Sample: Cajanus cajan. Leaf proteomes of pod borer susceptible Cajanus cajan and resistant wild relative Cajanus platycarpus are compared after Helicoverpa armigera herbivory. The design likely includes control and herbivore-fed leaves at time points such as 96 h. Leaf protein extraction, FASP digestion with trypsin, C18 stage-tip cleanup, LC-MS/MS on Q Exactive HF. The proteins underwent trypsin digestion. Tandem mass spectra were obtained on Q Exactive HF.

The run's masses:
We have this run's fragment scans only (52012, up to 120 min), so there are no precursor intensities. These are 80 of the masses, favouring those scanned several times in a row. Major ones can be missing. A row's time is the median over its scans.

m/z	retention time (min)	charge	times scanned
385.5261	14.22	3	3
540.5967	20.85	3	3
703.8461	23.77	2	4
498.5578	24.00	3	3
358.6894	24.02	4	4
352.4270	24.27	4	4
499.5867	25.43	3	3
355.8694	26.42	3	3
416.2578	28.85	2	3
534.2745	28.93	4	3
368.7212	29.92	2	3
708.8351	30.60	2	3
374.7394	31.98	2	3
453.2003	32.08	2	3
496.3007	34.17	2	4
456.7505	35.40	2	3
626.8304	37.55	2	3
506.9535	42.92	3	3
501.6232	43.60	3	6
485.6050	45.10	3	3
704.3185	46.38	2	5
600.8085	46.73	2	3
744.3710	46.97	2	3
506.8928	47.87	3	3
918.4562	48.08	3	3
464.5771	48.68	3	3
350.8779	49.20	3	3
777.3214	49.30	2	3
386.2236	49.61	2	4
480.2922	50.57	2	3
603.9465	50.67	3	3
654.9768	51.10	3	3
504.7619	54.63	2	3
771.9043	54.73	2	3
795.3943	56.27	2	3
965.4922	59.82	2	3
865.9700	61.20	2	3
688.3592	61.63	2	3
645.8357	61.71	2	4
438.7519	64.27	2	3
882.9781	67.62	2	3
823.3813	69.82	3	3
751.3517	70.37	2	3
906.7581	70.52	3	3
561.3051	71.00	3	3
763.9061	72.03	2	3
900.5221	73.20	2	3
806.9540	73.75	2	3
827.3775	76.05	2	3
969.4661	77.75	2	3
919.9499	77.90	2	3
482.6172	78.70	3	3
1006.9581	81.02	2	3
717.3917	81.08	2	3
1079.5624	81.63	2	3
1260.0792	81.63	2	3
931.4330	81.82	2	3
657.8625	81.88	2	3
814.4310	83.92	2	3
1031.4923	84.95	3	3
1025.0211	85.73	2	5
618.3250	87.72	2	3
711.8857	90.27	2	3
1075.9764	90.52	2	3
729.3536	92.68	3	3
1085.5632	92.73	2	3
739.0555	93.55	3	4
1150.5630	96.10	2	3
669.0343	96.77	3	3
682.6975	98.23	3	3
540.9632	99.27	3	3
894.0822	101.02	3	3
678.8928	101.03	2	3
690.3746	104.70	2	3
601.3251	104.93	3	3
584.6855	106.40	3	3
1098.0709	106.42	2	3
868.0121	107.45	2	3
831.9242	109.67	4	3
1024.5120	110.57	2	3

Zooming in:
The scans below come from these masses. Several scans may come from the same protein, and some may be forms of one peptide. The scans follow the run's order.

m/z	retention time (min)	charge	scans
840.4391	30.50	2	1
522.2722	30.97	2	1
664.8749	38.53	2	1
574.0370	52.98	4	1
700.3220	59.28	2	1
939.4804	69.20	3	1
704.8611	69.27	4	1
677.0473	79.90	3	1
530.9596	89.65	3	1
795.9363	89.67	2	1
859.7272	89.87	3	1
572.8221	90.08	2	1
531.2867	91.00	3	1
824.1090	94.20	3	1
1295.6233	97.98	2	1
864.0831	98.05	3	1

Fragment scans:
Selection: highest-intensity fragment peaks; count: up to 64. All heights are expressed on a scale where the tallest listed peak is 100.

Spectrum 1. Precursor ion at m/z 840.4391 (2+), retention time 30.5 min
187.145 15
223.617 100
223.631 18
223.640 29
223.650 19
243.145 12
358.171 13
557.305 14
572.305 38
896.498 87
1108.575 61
Leading candidate: TLNKDPDPKNPVEGR (60%)
Protein: glucose-6-phosphate 1-epimerase (KK1_013090, A0A151TI94), if the peptide is right
Fragment matches:
187.145 15 a2
223.617 100 n/a
223.631 18 n/a
223.640 29 n/a
223.650 19 n/a
243.145 12 internal NK
358.171 13 internal NKD
557.305 14 y5
572.305 38 b5
896.498 87 y8
1108.575 61 y10

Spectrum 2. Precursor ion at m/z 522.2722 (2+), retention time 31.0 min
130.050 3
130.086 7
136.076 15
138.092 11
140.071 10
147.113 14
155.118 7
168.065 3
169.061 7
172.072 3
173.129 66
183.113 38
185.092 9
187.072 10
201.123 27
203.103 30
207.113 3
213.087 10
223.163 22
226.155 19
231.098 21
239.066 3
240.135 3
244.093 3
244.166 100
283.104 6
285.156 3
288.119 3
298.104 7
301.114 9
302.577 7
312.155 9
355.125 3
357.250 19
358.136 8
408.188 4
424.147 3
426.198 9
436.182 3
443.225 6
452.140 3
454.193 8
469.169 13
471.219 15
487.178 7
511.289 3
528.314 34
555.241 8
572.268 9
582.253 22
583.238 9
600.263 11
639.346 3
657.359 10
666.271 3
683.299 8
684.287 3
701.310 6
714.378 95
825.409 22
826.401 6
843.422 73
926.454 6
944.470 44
Leading candidate: VTEGEGNLPK (99%)
Protein: glucose-6-phosphate 1-epimerase (KK1_013090, A0A151TI94)
Fragment matches:
130.050 3 n/a
130.086 7 y1-NH3
136.076 15 n/a
138.092 11 n/a
140.071 10 n/a
147.113 14 y1
155.118 7 n/a
168.065 3 n/a
169.061 7 internal EG-H2O
172.072 3 internal GN
173.129 66 a2
183.113 38 b2-H2O
185.092 9 n/a
187.072 10 internal EG
201.123 27 b2
203.103 30 internal TE-CO
207.113 3 n/a
213.087 10 internal TE-H2O
223.163 22 n/a
226.155 19 y2-H2O
231.098 21 internal TE
239.066 3 n/a
240.135 3 n/a
244.093 3 internal GEG
244.166 100 y2
283.104 6 internal EGN-H2O
285.156 3 internal GNL
288.119 3 internal TEG
298.104 7 n/a
301.114 9 internal EGN
302.577 7 n/a
312.155 9 b3-H2O
355.125 3 n/a
357.250 19 y3
358.136 8 internal GEGN
408.188 4 n/a
424.147 3 n/a
426.198 9 n/a
436.182 3 n/a
443.225 6 n/a
452.140 3 n/a
454.193 8 n/a
469.169 13 n/a
471.219 15 n/a
487.178 7 n/a
511.289 3 y5-NH3
528.314 34 y5
555.241 8 b6-H2O
572.268 9 n/a
582.253 22 n/a
583.238 9 n/a
600.263 11 n/a
639.346 3 y6-H2O
657.359 10 y6
666.271 3 n/a
683.299 8 n/a
684.287 3 n/a
701.310 6 n/a
714.378 95 y7
825.409 22 y8-H2O
826.401 6 y8-NH3
843.422 73 y8
926.454 6 y9-H2O
944.470 44 y9

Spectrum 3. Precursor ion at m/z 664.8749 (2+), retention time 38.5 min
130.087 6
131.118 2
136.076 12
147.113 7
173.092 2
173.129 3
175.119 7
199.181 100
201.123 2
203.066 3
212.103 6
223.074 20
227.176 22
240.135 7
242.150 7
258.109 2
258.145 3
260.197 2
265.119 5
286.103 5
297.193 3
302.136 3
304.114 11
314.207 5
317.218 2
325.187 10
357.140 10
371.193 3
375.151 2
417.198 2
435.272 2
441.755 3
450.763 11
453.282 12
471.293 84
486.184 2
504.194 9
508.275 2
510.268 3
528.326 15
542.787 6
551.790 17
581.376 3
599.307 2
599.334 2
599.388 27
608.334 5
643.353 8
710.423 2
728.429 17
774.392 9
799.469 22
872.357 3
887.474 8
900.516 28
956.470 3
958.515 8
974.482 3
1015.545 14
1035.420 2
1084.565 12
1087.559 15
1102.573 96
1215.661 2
Leading candidate: unidentified
Seems to contain ions of: IQEALMDGKPAR, 2+, precursor 664.85. Ions: y1 175.119, b2 242.150, b3 371.193, y5 528.326, y6 643.353, y7 774.392, y8 887.474, y9 958.515, y10 1087.559

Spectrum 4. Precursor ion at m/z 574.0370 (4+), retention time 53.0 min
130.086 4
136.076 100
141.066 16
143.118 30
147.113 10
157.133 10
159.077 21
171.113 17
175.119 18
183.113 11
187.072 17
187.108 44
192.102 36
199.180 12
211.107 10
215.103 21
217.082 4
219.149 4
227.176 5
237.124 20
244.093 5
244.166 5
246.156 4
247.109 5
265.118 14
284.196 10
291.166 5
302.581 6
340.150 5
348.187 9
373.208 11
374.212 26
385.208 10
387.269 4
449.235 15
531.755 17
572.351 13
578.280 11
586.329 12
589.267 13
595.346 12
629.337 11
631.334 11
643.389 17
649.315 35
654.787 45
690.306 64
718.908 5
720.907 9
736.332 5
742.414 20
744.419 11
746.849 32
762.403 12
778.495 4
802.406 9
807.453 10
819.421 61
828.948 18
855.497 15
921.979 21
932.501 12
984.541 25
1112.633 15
Leading candidate: unidentified

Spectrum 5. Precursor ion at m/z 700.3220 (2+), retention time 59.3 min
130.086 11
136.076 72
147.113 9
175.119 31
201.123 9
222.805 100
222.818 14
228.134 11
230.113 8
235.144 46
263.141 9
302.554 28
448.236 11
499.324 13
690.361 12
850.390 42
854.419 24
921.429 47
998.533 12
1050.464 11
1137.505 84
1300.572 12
Leading candidate: VYSEAC[Carbamidomethyl]LELC[Carbamidomethyl]R (99%)
Protein: GDSL esterase/lipase CPRD49 (KK1_018113, A0A151T934)
Fragment matches:
130.086 11 n/a
136.076 72 imm Y
147.113 9 n/a
175.119 31 y1
201.123 9 n/a
222.805 100 n/a
222.818 14 n/a
228.134 11 n/a
230.113 8 n/a
235.144 46 a2
263.141 9 b2
302.554 28 n/a
448.236 11 y3
499.324 13 n/a
690.361 12 y5
850.390 42 y6
854.419 24 n/a
921.429 47 y7
998.533 12 n/a
1050.464 11 y8
1137.505 84 y9
1300.572 12 y10

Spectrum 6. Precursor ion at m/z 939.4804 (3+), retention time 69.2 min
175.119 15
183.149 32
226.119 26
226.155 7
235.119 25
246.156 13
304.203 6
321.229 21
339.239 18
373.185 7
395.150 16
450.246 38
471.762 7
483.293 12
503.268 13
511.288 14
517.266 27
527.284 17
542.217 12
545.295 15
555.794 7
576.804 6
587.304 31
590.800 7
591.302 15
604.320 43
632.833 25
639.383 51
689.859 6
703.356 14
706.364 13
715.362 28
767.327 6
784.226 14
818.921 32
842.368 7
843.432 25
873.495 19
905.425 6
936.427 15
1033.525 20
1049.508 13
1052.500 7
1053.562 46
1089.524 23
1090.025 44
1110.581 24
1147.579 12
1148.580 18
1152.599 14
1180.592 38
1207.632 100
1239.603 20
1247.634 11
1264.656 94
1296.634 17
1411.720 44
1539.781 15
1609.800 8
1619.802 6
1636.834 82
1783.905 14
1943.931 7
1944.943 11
Leading candidate: KPISGGVPHC[Carbamidomethyl]FPQFGPGPIQQHGFAR (99%)
Protein: glucose-6-phosphate 1-epimerase (KK1_013090, A0A151TI94)
Fragment matches:
175.119 15 y1
183.149 32 n/a
226.119 26 internal PQ
226.155 7 b2
235.119 25 internal PH
246.156 13 y2
304.203 6 n/a
321.229 21 b3-H2O
339.239 18 b3
373.185 7 internal FPQ
395.150 16 internal PHC[Carbamidomethyl]
450.246 38 y4
471.762 7 n/a
483.293 12 b5
503.268 13 n/a
511.288 14 internal PISGGV
517.266 27 b10^2
527.284 17 y9^2
542.217 12 internal PHC[Carbamidomethyl]F
545.295 15 n/a
555.794 7 y10^2
576.804 6 n/a
587.304 31 y5
590.800 7 b11^2
591.302 15 n/a
604.320 43 y11^2
632.833 25 y12^2
639.383 51 b7
689.859 6 n/a
703.356 14 b13^2
706.364 13 y13^2
715.362 28 y6
767.327 6 internal PHC[Carbamidomethyl]FPQ
784.226 14 n/a
818.921 32 y15^2
842.368 7 n/a
843.432 25 n/a
873.495 19 b9
905.425 6 n/a
936.427 15 n/a
1033.525 20 b10
1049.508 13 n/a
1052.500 7 n/a
1053.562 46 y9
1089.524 23 y19^2
1090.025 44 y19^2+i
1110.581 24 y10
1147.579 12 n/a
1148.580 18 n/a
1152.599 14 a11
1180.592 38 b11
1207.632 100 y11
1239.603 20 y23^2
1247.634 11 y12-NH3
1264.656 94 y12
1296.634 17 n/a
1411.720 44 y13
1539.781 15 y14
1609.800 8 b15
1619.802 6 y15-NH3
1636.834 82 y15
1783.905 14 y16
1943.931 7 y17
1944.943 11 y17+i

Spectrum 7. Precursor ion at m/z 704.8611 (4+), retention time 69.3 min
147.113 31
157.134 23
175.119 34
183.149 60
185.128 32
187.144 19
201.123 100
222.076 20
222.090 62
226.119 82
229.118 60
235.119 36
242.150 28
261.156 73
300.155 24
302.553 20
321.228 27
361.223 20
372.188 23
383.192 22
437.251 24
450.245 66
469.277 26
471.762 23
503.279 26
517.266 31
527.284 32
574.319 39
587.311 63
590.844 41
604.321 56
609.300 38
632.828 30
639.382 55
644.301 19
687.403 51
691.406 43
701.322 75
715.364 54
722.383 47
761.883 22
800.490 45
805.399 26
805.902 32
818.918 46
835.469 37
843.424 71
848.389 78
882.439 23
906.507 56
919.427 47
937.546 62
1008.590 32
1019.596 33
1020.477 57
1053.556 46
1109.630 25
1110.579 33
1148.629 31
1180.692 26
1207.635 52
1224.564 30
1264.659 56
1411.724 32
The same neutral mass as scan 6, at another charge and at about the same time. The peaks in common include that scan's y9^2, y10, y11, y11^2, y12, y12^2, y13 and y15^2.
Leading candidate: KPISGGVPHC[Carbamidomethyl]FPQFGPGPIQQHGFAR (99%)
Protein: glucose-6-phosphate 1-epimerase (KK1_013090, A0A151TI94)
Fragment matches:
147.113 31 n/a
157.134 23 n/a
175.119 34 y1
183.149 60 n/a
185.128 32 n/a
187.144 19 n/a
201.123 100 n/a
222.076 20 n/a
222.090 62 n/a
226.119 82 n/a
229.118 60 n/a
235.119 36 n/a
242.150 28 b5^2
261.156 73 n/a
300.155 24 n/a
302.553 20 n/a
321.228 27 b3-H2O
361.223 20 n/a
372.188 23 n/a
383.192 22 n/a
437.251 24 b9^2
450.245 66 y4
469.277 26 n/a
471.762 23 n/a
503.279 26 n/a
517.266 31 b10^2
527.284 32 y9^2
574.319 39 n/a
587.311 63 y5
590.844 41 n/a
604.321 56 y11^2
609.300 38 n/a
632.828 30 y12^2
639.382 55 b7
644.301 19 n/a
687.403 51 n/a
691.406 43 n/a
701.322 75 n/a
715.364 54 y6
722.383 47 n/a
761.883 22 y14-NH3^2
800.490 45 n/a
805.399 26 b15^2
805.902 32 b15^2+i
818.918 46 y15^2
835.469 37 n/a
843.424 71 y7
848.389 78 n/a
882.439 23 b17^2
906.507 56 n/a
919.427 47 n/a
937.546 62 n/a
1008.590 32 n/a
1019.596 33 n/a
1020.477 57 n/a
1053.556 46 y9
1109.630 25 n/a
1110.579 33 y10
1148.629 31 n/a
1180.692 26 n/a
1207.635 52 y11
1224.564 30 n/a
1264.659 56 y12
1411.724 32 y13

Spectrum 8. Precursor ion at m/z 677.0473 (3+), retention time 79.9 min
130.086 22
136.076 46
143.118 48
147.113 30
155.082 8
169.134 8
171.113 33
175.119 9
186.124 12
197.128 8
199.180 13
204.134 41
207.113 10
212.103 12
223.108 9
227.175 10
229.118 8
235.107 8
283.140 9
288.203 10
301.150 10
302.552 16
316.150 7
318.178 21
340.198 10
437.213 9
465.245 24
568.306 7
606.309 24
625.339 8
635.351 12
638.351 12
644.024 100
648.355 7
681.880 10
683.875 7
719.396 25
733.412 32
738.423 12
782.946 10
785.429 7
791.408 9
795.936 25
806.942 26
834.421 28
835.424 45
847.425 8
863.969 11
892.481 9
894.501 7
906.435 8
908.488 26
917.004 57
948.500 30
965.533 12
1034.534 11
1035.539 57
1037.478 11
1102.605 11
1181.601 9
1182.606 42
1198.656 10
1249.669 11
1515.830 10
Leading candidate: VPGGKDLLFVRPDAVFNGK (99%)
Protein: glucose-6-phosphate 1-epimerase (KK1_013090, A0A151TI94)
Fragment matches:
130.086 22 y1-NH3
136.076 46 n/a
143.118 48 n/a
147.113 30 y1
155.082 8 n/a
169.134 8 a2
171.113 33 n/a
175.119 9 n/a
186.124 12 y2-H2O
197.128 8 b2
199.180 13 n/a
204.134 41 y2
207.113 10 n/a
212.103 12 internal PGG
223.108 9 n/a
227.175 10 n/a
229.118 8 n/a
235.107 8 n/a
283.140 9 n/a
288.203 10 n/a
301.150 10 y3-NH3
302.552 16 n/a
316.150 7 n/a
318.178 21 y3
340.198 10 internal PGGK
437.213 9 n/a
465.245 24 y4
568.306 7 internal PGGKDL
606.309 24 n/a
625.339 8 y11^2
635.351 12 y6
638.351 12 n/a
644.024 100 y18^3
648.355 7 n/a
681.880 10 y12^2
683.875 7 n/a
719.396 25 n/a
733.412 32 b14^2
738.423 12 y13^2
782.946 10 b15^2
785.429 7 n/a
791.408 9 n/a
795.936 25 y14^2
806.942 26 n/a
834.421 28 n/a
835.424 45 n/a
847.425 8 y8
863.969 11 n/a
892.481 9 n/a
894.501 7 n/a
906.435 8 n/a
908.488 26 y17-NH3^2
917.004 57 y17^2
948.500 30 n/a
965.533 12 y18^2
1034.534 11 n/a
1035.539 57 n/a
1037.478 11 n/a
1102.605 11 y10
1181.601 9 n/a
1182.606 42 n/a
1198.656 10 n/a
1249.669 11 y11
1515.830 10 n/a

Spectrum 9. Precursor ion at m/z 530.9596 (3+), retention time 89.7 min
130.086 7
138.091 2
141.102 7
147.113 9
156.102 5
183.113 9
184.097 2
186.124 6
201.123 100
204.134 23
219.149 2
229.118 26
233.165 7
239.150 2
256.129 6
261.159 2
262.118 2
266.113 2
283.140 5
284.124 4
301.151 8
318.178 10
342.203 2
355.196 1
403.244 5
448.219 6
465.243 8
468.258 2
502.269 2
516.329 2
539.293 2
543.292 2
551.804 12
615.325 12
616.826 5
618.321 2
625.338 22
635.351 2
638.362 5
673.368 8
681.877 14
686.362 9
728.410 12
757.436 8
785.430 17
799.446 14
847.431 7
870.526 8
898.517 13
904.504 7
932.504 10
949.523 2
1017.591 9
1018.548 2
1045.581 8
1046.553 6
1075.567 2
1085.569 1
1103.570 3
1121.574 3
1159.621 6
Against scan 8, this peptide measures about 438.26 Da lighter. Shared peaks include scan 8's y1, y2, y3, y4, y6, y8, y11^2 and y12^2.
Leading candidate: DLLFVRPDAVFNGK (99%)
Protein: glucose-6-phosphate 1-epimerase (KK1_013090, A0A151TI94)
Fragment matches:
130.086 7 y1-NH3
138.091 2 n/a
141.102 7 n/a
147.113 9 y1
156.102 5 n/a
183.113 9 n/a
184.097 2 n/a
186.124 6 y2-H2O
201.123 100 a2
204.134 23 y2
219.149 2 n/a
229.118 26 b2
233.165 7 internal LF-CO
239.150 2 n/a
256.129 6 n/a
261.159 2 internal LF
262.118 2 internal FN
266.113 2 n/a
283.140 5 n/a
284.124 4 internal PDA
301.151 8 y3-NH3
318.178 10 y3
342.203 2 b3
355.196 1 n/a
403.244 5 internal FVR
448.219 6 y4-NH3
465.243 8 y4
468.258 2 internal VRPD
502.269 2 y9^2
516.329 2 internal LFVR
539.293 2 n/a
543.292 2 y10-NH3^2
551.804 12 y10^2
615.325 12 n/a
616.826 5 y11-NH3^2
618.321 2 y6-NH3
625.338 22 y11^2
635.351 2 y6
638.362 5 n/a
673.368 8 y12-NH3^2
681.877 14 y12^2
686.362 9 n/a
728.410 12 n/a
757.436 8 n/a
785.430 17 n/a
799.446 14 n/a
847.431 7 y8
870.526 8 n/a
898.517 13 n/a
904.504 7 n/a
932.504 10 n/a
949.523 2 n/a
1017.591 9 n/a
1018.548 2 n/a
1045.581 8 n/a
1046.553 6 n/a
1075.567 2 n/a
1085.569 1 y10-NH3
1103.570 3 n/a
1121.574 3 n/a
1159.621 6 n/a

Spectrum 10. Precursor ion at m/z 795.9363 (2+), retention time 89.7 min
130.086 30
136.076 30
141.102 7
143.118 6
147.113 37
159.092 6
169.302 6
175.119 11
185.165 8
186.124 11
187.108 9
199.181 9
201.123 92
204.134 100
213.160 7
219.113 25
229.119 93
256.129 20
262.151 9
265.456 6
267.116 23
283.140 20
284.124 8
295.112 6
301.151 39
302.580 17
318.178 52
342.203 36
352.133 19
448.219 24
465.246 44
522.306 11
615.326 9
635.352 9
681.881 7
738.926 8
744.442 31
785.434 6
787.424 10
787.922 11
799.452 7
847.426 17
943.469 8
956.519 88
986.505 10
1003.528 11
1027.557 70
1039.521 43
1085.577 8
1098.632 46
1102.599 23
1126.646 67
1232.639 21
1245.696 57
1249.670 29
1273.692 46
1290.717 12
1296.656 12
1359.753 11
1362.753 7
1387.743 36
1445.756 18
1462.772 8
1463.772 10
Same neutral mass as scan 9, in a different charge state and at about the same time. Shared peaks include that scan's b3, y1, y2, y3, y4, y6, y8 and y12^2.
Leading candidate: DLLFVRPDAVFNGK (99%)
Protein: glucose-6-phosphate 1-epimerase (KK1_013090, A0A151TI94)
Fragment matches:
130.086 30 y1-NH3
136.076 30 n/a
141.102 7 n/a
143.118 6 n/a
147.113 37 y1
159.092 6 n/a
169.302 6 n/a
175.119 11 n/a
185.165 8 n/a
186.124 11 y2-H2O
187.108 9 y2-NH3
199.181 9 n/a
201.123 92 a2
204.134 100 y2
213.160 7 n/a
219.113 25 n/a
229.119 93 b2
256.129 20 n/a
262.151 9 n/a
265.456 6 n/a
267.116 23 n/a
283.140 20 n/a
284.124 8 internal PDA
295.112 6 n/a
301.151 39 y3-NH3
302.580 17 n/a
318.178 52 y3
342.203 36 b3
352.133 19 n/a
448.219 24 y4-NH3
465.246 44 y4
522.306 11 n/a
615.326 9 n/a
635.352 9 y6
681.881 7 y12^2
738.926 8 n/a
744.442 31 b6
785.434 6 n/a
787.424 10 prec-NH3^2
787.922 11 prec-NH3^2+i
799.452 7 n/a
847.426 17 y8
943.469 8 n/a
956.519 88 b8
986.505 10 y9-NH3
1003.528 11 y9
1027.557 70 b9
1039.521 43 n/a
1085.577 8 y10-NH3
1098.632 46 n/a
1102.599 23 y10
1126.646 67 n/a
1232.639 21 y11-NH3
1245.696 57 a11
1249.670 29 y11
1273.692 46 b11
1290.717 12 n/a
1296.656 12 n/a
1359.753 11 n/a
1362.753 7 y12
1387.743 36 b12
1445.756 18 n/a
1462.772 8 n/a
1463.772 10 n/a

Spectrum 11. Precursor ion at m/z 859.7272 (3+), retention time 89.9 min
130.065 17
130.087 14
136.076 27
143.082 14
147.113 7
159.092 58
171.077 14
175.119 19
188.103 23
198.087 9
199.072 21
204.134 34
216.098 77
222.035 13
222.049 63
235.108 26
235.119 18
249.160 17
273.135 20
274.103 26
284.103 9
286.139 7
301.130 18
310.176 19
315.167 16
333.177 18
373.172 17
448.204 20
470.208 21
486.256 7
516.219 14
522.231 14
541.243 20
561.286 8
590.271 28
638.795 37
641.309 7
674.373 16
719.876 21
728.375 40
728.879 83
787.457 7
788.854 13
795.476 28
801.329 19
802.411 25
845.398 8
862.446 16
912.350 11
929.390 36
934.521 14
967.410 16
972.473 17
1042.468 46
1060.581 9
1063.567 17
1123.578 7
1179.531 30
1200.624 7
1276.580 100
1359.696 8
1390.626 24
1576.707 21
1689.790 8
Leading candidate: NTNWSDAVLWNPHLQMEAC[Carbamidomethyl]YK (99%)
Protein: glucose-6-phosphate 1-epimerase (KK1_013090, A0A151TI94)
Fragment matches:
130.065 17 n/a
130.087 14 y1-NH3
136.076 27 imm Y
143.082 14 n/a
147.113 7 y1
159.092 58 imm W
171.077 14 n/a
175.119 19 n/a
188.103 23 a2
198.087 9 b2-H2O
199.072 21 b2-NH3
204.134 34 n/a
216.098 77 b2
222.035 13 n/a
222.049 63 n/a
235.108 26 n/a
235.119 18 internal PH
249.160 17 n/a
273.135 20 internal NW-CO
274.103 26 internal SDA
284.103 9 n/a
286.139 7 internal DAV
301.130 18 internal NW
310.176 19 y2
315.167 16 n/a
333.177 18 n/a
373.172 17 internal SDAV
448.204 20 n/a
470.208 21 y3
486.256 7 n/a
516.219 14 b4
522.231 14 n/a
541.243 20 y4
561.286 8 n/a
590.271 28 y9^2
638.795 37 y10^2
641.309 7 n/a
674.373 16 n/a
719.876 21 n/a
728.375 40 n/a
728.879 83 n/a
787.457 7 n/a
788.854 13 y12^2
795.476 28 n/a
801.329 19 y6
802.411 25 n/a
845.398 8 y13^2
862.446 16 n/a
912.350 11 n/a
929.390 36 y7
934.521 14 n/a
967.410 16 n/a
972.473 17 n/a
1042.468 46 y8
1060.581 9 n/a
1063.567 17 n/a
1123.578 7 n/a
1179.531 30 y9
1200.624 7 n/a
1276.580 100 y10
1359.696 8 n/a
1390.626 24 y11
1576.707 21 y12
1689.790 8 y13
Probable second peptide in the scan: DFPGTHEFLLLDEGK, 2+, precursor 859.42. Ions: y2 204.134, y3 333.177, y4 448.204, y5 561.286, y6 674.373, y7 787.457, y8 934.521, y9 1063.567, y10 1200.624

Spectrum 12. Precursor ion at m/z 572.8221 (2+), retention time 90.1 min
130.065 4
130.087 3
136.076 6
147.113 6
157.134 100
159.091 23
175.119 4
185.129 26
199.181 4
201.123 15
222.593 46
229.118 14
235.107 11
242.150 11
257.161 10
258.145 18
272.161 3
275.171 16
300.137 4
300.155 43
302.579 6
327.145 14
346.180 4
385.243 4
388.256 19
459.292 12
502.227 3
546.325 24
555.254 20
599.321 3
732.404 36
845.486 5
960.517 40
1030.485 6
Leading candidate: AIDLWSALQK (95%); or AIDLWSAIQK (5%)
Protein: GDSL esterase/lipase CPRD49 (KK1_018113, A0A151T934)
Fragment matches, assuming the first:
130.065 4 n/a
130.087 3 y1-NH3
136.076 6 n/a
147.113 6 y1
157.134 100 a2
159.091 23 imm W
175.119 4 n/a
185.129 26 b2
199.181 4 n/a
201.123 15 internal ID-CO
222.593 46 n/a
229.118 14 internal ID
235.107 11 n/a
242.150 11 internal LQ
257.161 10 y2-H2O
258.145 18 y2-NH3
272.161 3 a3
275.171 16 y2
300.137 4 n/a
300.155 43 b3
302.579 6 n/a
327.145 14 n/a
346.180 4 n/a
385.243 4 n/a
388.256 19 y3
459.292 12 y4
502.227 3 internal DLWS
546.325 24 y5
555.254 20 n/a
599.321 3 b5
732.404 36 y6
845.486 5 y7
960.517 40 y8
1030.485 6 n/a

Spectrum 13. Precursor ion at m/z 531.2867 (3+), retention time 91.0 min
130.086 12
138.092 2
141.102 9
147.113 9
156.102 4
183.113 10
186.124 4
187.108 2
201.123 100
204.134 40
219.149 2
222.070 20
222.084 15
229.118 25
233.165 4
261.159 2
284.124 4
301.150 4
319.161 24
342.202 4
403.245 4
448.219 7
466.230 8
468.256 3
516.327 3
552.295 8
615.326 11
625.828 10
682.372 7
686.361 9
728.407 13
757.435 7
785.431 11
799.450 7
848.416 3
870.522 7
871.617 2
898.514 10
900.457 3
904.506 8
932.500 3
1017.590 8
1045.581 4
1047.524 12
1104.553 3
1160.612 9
Compared with scan 10, the neutral mass is about 0.98 Da heavier. The peaks in common include that scan's b2, b3, y1 and y2. Shifted by that mass, divided by the ion's charge: that scan's y3 to 319.161, y4 to 466.230, y8 to 848.416, y12^2 to 682.372.
Leading candidate: DLLFVRPDAVFN[Deamidated]GK (99%)
Protein: glucose-6-phosphate 1-epimerase (KK1_013090, A0A151TI94)
Fragment matches:
130.086 12 y1-NH3
138.092 2 n/a
141.102 9 n/a
147.113 9 y1
156.102 4 n/a
183.113 10 n/a
186.124 4 y2-H2O
187.108 2 y2-NH3
201.123 100 a2
204.134 40 y2
219.149 2 n/a
222.070 20 n/a
222.084 15 n/a
229.118 25 b2
233.165 4 internal LF-CO
261.159 2 internal LF
284.124 4 internal PDA
301.150 4 y3-H2O
319.161 24 y3
342.202 4 b3
403.245 4 internal FVR
448.219 7 y4-H2O
466.230 8 y4
468.256 3 internal VRPD
516.327 3 internal LFVR
552.295 8 y10^2
615.326 11 n/a
625.828 10 y11^2
682.372 7 y12^2
686.361 9 n/a
728.407 13 n/a
757.435 7 n/a
785.431 11 n/a
799.450 7 n/a
848.416 3 y8
870.522 7 n/a
871.617 2 n/a
898.514 10 n/a
900.457 3 n/a
904.506 8 n/a
932.500 3 n/a
1017.590 8 n/a
1045.581 4 n/a
1047.524 12 n/a
1104.553 3 n/a
1160.612 9 n/a

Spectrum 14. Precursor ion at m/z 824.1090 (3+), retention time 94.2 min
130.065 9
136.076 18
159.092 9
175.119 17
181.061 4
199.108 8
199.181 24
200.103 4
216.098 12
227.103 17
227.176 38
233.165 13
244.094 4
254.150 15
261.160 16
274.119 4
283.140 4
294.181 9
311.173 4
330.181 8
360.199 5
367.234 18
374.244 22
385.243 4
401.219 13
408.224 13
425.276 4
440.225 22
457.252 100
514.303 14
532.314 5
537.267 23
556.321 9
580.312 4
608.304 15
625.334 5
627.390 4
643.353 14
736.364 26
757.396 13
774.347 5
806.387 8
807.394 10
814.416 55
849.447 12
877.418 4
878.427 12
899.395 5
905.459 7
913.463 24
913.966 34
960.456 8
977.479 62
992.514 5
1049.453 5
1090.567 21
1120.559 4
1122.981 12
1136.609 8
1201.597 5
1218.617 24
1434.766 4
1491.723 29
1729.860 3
Leading candidate: IIFLSAPPVNEAQIYGNSVPGQR (99%)
Protein: a variant or close relative of GDSL esterase/lipase CPRD49 (KK1_018113, A0A151T934)
Fragment matches:
130.065 9 n/a
136.076 18 imm Y
159.092 9 n/a
175.119 17 y1
181.061 4 n/a
199.108 8 n/a
199.181 24 a2
200.103 4 internal AQ
216.098 12 internal NE-CO
227.103 17 n/a
227.176 38 b2
233.165 13 internal IF-CO
244.094 4 internal NE
254.150 15 internal VPG
261.160 16 internal IF
274.119 4 n/a
283.140 4 internal PGQ
294.181 9 internal PPV
311.173 4 internal PVN
330.181 8 n/a
360.199 5 y3
367.234 18 n/a
374.244 22 b3
385.243 4 n/a
401.219 13 n/a
408.224 13 internal PPVN
425.276 4 n/a
440.225 22 y4-NH3
457.252 100 y4
514.303 14 n/a
532.314 5 n/a
537.267 23 y10-NH3^2
556.321 9 y5
580.312 4 n/a
608.304 15 internal PPVNEA
625.334 5 n/a
627.390 4 b6-H2O
643.353 14 y6
736.364 26 n/a
757.396 13 y7
774.347 5 n/a
806.387 8 n/a
807.394 10 n/a
814.416 55 y8
849.447 12 n/a
877.418 4 n/a
878.427 12 n/a
899.395 5 n/a
905.459 7 n/a
913.463 24 y17^2
913.966 34 y17^2+i
960.456 8 y9-NH3
977.479 62 y9
992.514 5 n/a
1049.453 5 n/a
1090.567 21 y10
1120.559 4 n/a
1122.981 12 n/a
1136.609 8 n/a
1201.597 5 y11-NH3
1218.617 24 y11
1434.766 4 n/a
1491.723 29 n/a
1729.860 3 n/a

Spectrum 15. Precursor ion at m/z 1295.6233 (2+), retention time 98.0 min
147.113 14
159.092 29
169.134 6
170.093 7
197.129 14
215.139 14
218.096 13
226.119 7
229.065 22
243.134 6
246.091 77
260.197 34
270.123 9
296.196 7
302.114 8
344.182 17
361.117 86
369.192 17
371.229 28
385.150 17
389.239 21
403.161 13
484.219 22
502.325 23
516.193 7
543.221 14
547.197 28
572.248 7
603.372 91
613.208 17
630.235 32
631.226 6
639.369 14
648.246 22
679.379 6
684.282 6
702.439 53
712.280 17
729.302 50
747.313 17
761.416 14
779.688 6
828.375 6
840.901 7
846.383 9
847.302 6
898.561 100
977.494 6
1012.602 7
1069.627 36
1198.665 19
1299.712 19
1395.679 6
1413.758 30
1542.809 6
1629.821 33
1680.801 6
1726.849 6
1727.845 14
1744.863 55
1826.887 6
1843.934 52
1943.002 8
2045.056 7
Leading candidate: NMDWTVVDSENTEGNPVVTLELK (99%)
Protein: glucose-6-phosphate 1-epimerase (KK1_013090, A0A151TI94)
Fragment matches:
147.113 14 y1
159.092 29 imm W
169.134 6 internal PV-CO
170.093 7 n/a
197.129 14 internal PV
215.139 14 internal TL
218.096 13 a2
226.119 7 n/a
229.065 22 b2-NH3
243.134 6 internal LE
246.091 77 b2
260.197 34 y2
270.123 9 n/a
296.196 7 internal PVV
302.114 8 internal DW
344.182 17 internal TLE
361.117 86 b3
369.192 17 n/a
371.229 28 y3-H2O
385.150 17 internal DWT-H2O
389.239 21 y3
403.161 13 internal DWT
484.219 22 n/a
502.325 23 y4
516.193 7 n/a
543.221 14 n/a
547.197 28 b4
572.248 7 n/a
603.372 91 y5
613.208 17 n/a
630.235 32 b5-H2O
631.226 6 n/a
639.369 14 internal PVVTLE
648.246 22 b5
679.379 6 n/a
684.282 6 n/a
702.439 53 y6
712.280 17 n/a
729.302 50 b6-H2O
747.313 17 b6
761.416 14 n/a
779.688 6 n/a
828.375 6 b7-H2O
840.901 7 n/a
846.383 9 b7
847.302 6 n/a
898.561 100 y8
977.494 6 n/a
1012.602 7 y9
1069.627 36 y10
1198.665 19 y11
1299.712 19 y12
1395.679 6 n/a
1413.758 30 y13
1542.809 6 y14
1629.821 33 y15
1680.801 6 n/a
1726.849 6 y16-H2O
1727.845 14 y16-NH3
1744.863 55 y16
1826.887 6 y17-NH3
1843.934 52 y17
1943.002 8 y18
2045.056 7 n/a

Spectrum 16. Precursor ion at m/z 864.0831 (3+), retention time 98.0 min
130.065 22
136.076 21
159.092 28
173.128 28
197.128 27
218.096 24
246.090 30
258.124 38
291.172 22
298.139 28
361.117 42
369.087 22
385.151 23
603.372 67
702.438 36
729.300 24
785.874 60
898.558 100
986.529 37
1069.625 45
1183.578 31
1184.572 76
Same neutral mass as scan 15, in a different charge state and at about the same time. Shared peaks include scan 15's b2, b3, y5, y6, y8 and y10.
Leading candidate: NMDWTVVDSENTEGNPVVTLELK (90%)
Protein: glucose-6-phosphate 1-epimerase (KK1_013090, A0A151TI94)
Fragment matches:
130.065 22 n/a
136.076 21 n/a
159.092 28 imm W
173.128 28 n/a
197.128 27 internal PV
218.096 24 a2
246.090 30 b2
258.124 38 n/a
291.172 22 n/a
298.139 28 n/a
361.117 42 b3
369.087 22 n/a
385.151 23 n/a
603.372 67 y5
702.438 36 y6
729.300 24 b6-H2O
785.874 60 n/a
898.558 100 y8
986.529 37 n/a
1069.625 45 y10
1183.578 31 n/a
1184.572 76 n/a

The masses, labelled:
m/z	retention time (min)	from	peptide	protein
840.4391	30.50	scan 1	TLNKDPDPKNPVEGR (uncertain)	glucose-6-phosphate 1-epimerase (A0A151TI94), if the peptide is right
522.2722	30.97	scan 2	VTEGEGNLPK	glucose-6-phosphate 1-epimerase (A0A151TI94)
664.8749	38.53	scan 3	unknown	-
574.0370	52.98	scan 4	unknown	-
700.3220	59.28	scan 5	VYSEAC[Carbamidomethyl]LELC[Carbamidomethyl]R	GDSL esterase/lipase CPRD49 (A0A151T934)
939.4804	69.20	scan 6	KPISGGVPHC[Carbamidomethyl]FPQFGPGPIQQHGFAR	glucose-6-phosphate 1-epimerase (A0A151TI94)
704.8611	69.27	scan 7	KPISGGVPHC[Carbamidomethyl]FPQFGPGPIQQHGFAR	glucose-6-phosphate 1-epimerase (A0A151TI94)
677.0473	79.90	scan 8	VPGGKDLLFVRPDAVFNGK	glucose-6-phosphate 1-epimerase (A0A151TI94)
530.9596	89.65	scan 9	DLLFVRPDAVFNGK	glucose-6-phosphate 1-epimerase (A0A151TI94)
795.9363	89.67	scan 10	DLLFVRPDAVFNGK	glucose-6-phosphate 1-epimerase (A0A151TI94)
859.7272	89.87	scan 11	NTNWSDAVLWNPHLQMEAC[Carbamidomethyl]YK	glucose-6-phosphate 1-epimerase (A0A151TI94)
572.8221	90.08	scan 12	AIDLWSALQK	GDSL esterase/lipase CPRD49 (A0A151T934)
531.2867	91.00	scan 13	DLLFVRPDAVFN[Deamidated]GK	glucose-6-phosphate 1-epimerase (A0A151TI94)
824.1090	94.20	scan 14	IIFLSAPPVNEAQIYGNSVPGQR	a variant or close relative of GDSL esterase/lipase CPRD49 (A0A151T934)
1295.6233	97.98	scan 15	NMDWTVVDSENTEGNPVVTLELK	glucose-6-phosphate 1-epimerase (A0A151TI94)
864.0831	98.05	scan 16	NMDWTVVDSENTEGNPVVTLELK	glucose-6-phosphate 1-epimerase (A0A151TI94)

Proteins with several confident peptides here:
- Scans 2, 6, 7, 8, 9, 10, 11, 13, 15 and 16: 6 peptides of glucose-6-phosphate 1-epimerase (KK1_013090, A0A151TI94). These scans cover residues 41-50, 75-142 and 260-280 of its 310 residues. Scan 1 may belong here too.
- Scans 5, 12 and 14: 3 peptides of GDSL esterase/lipase CPRD49 (KK1_018113, A0A151T934) or of its close relatives.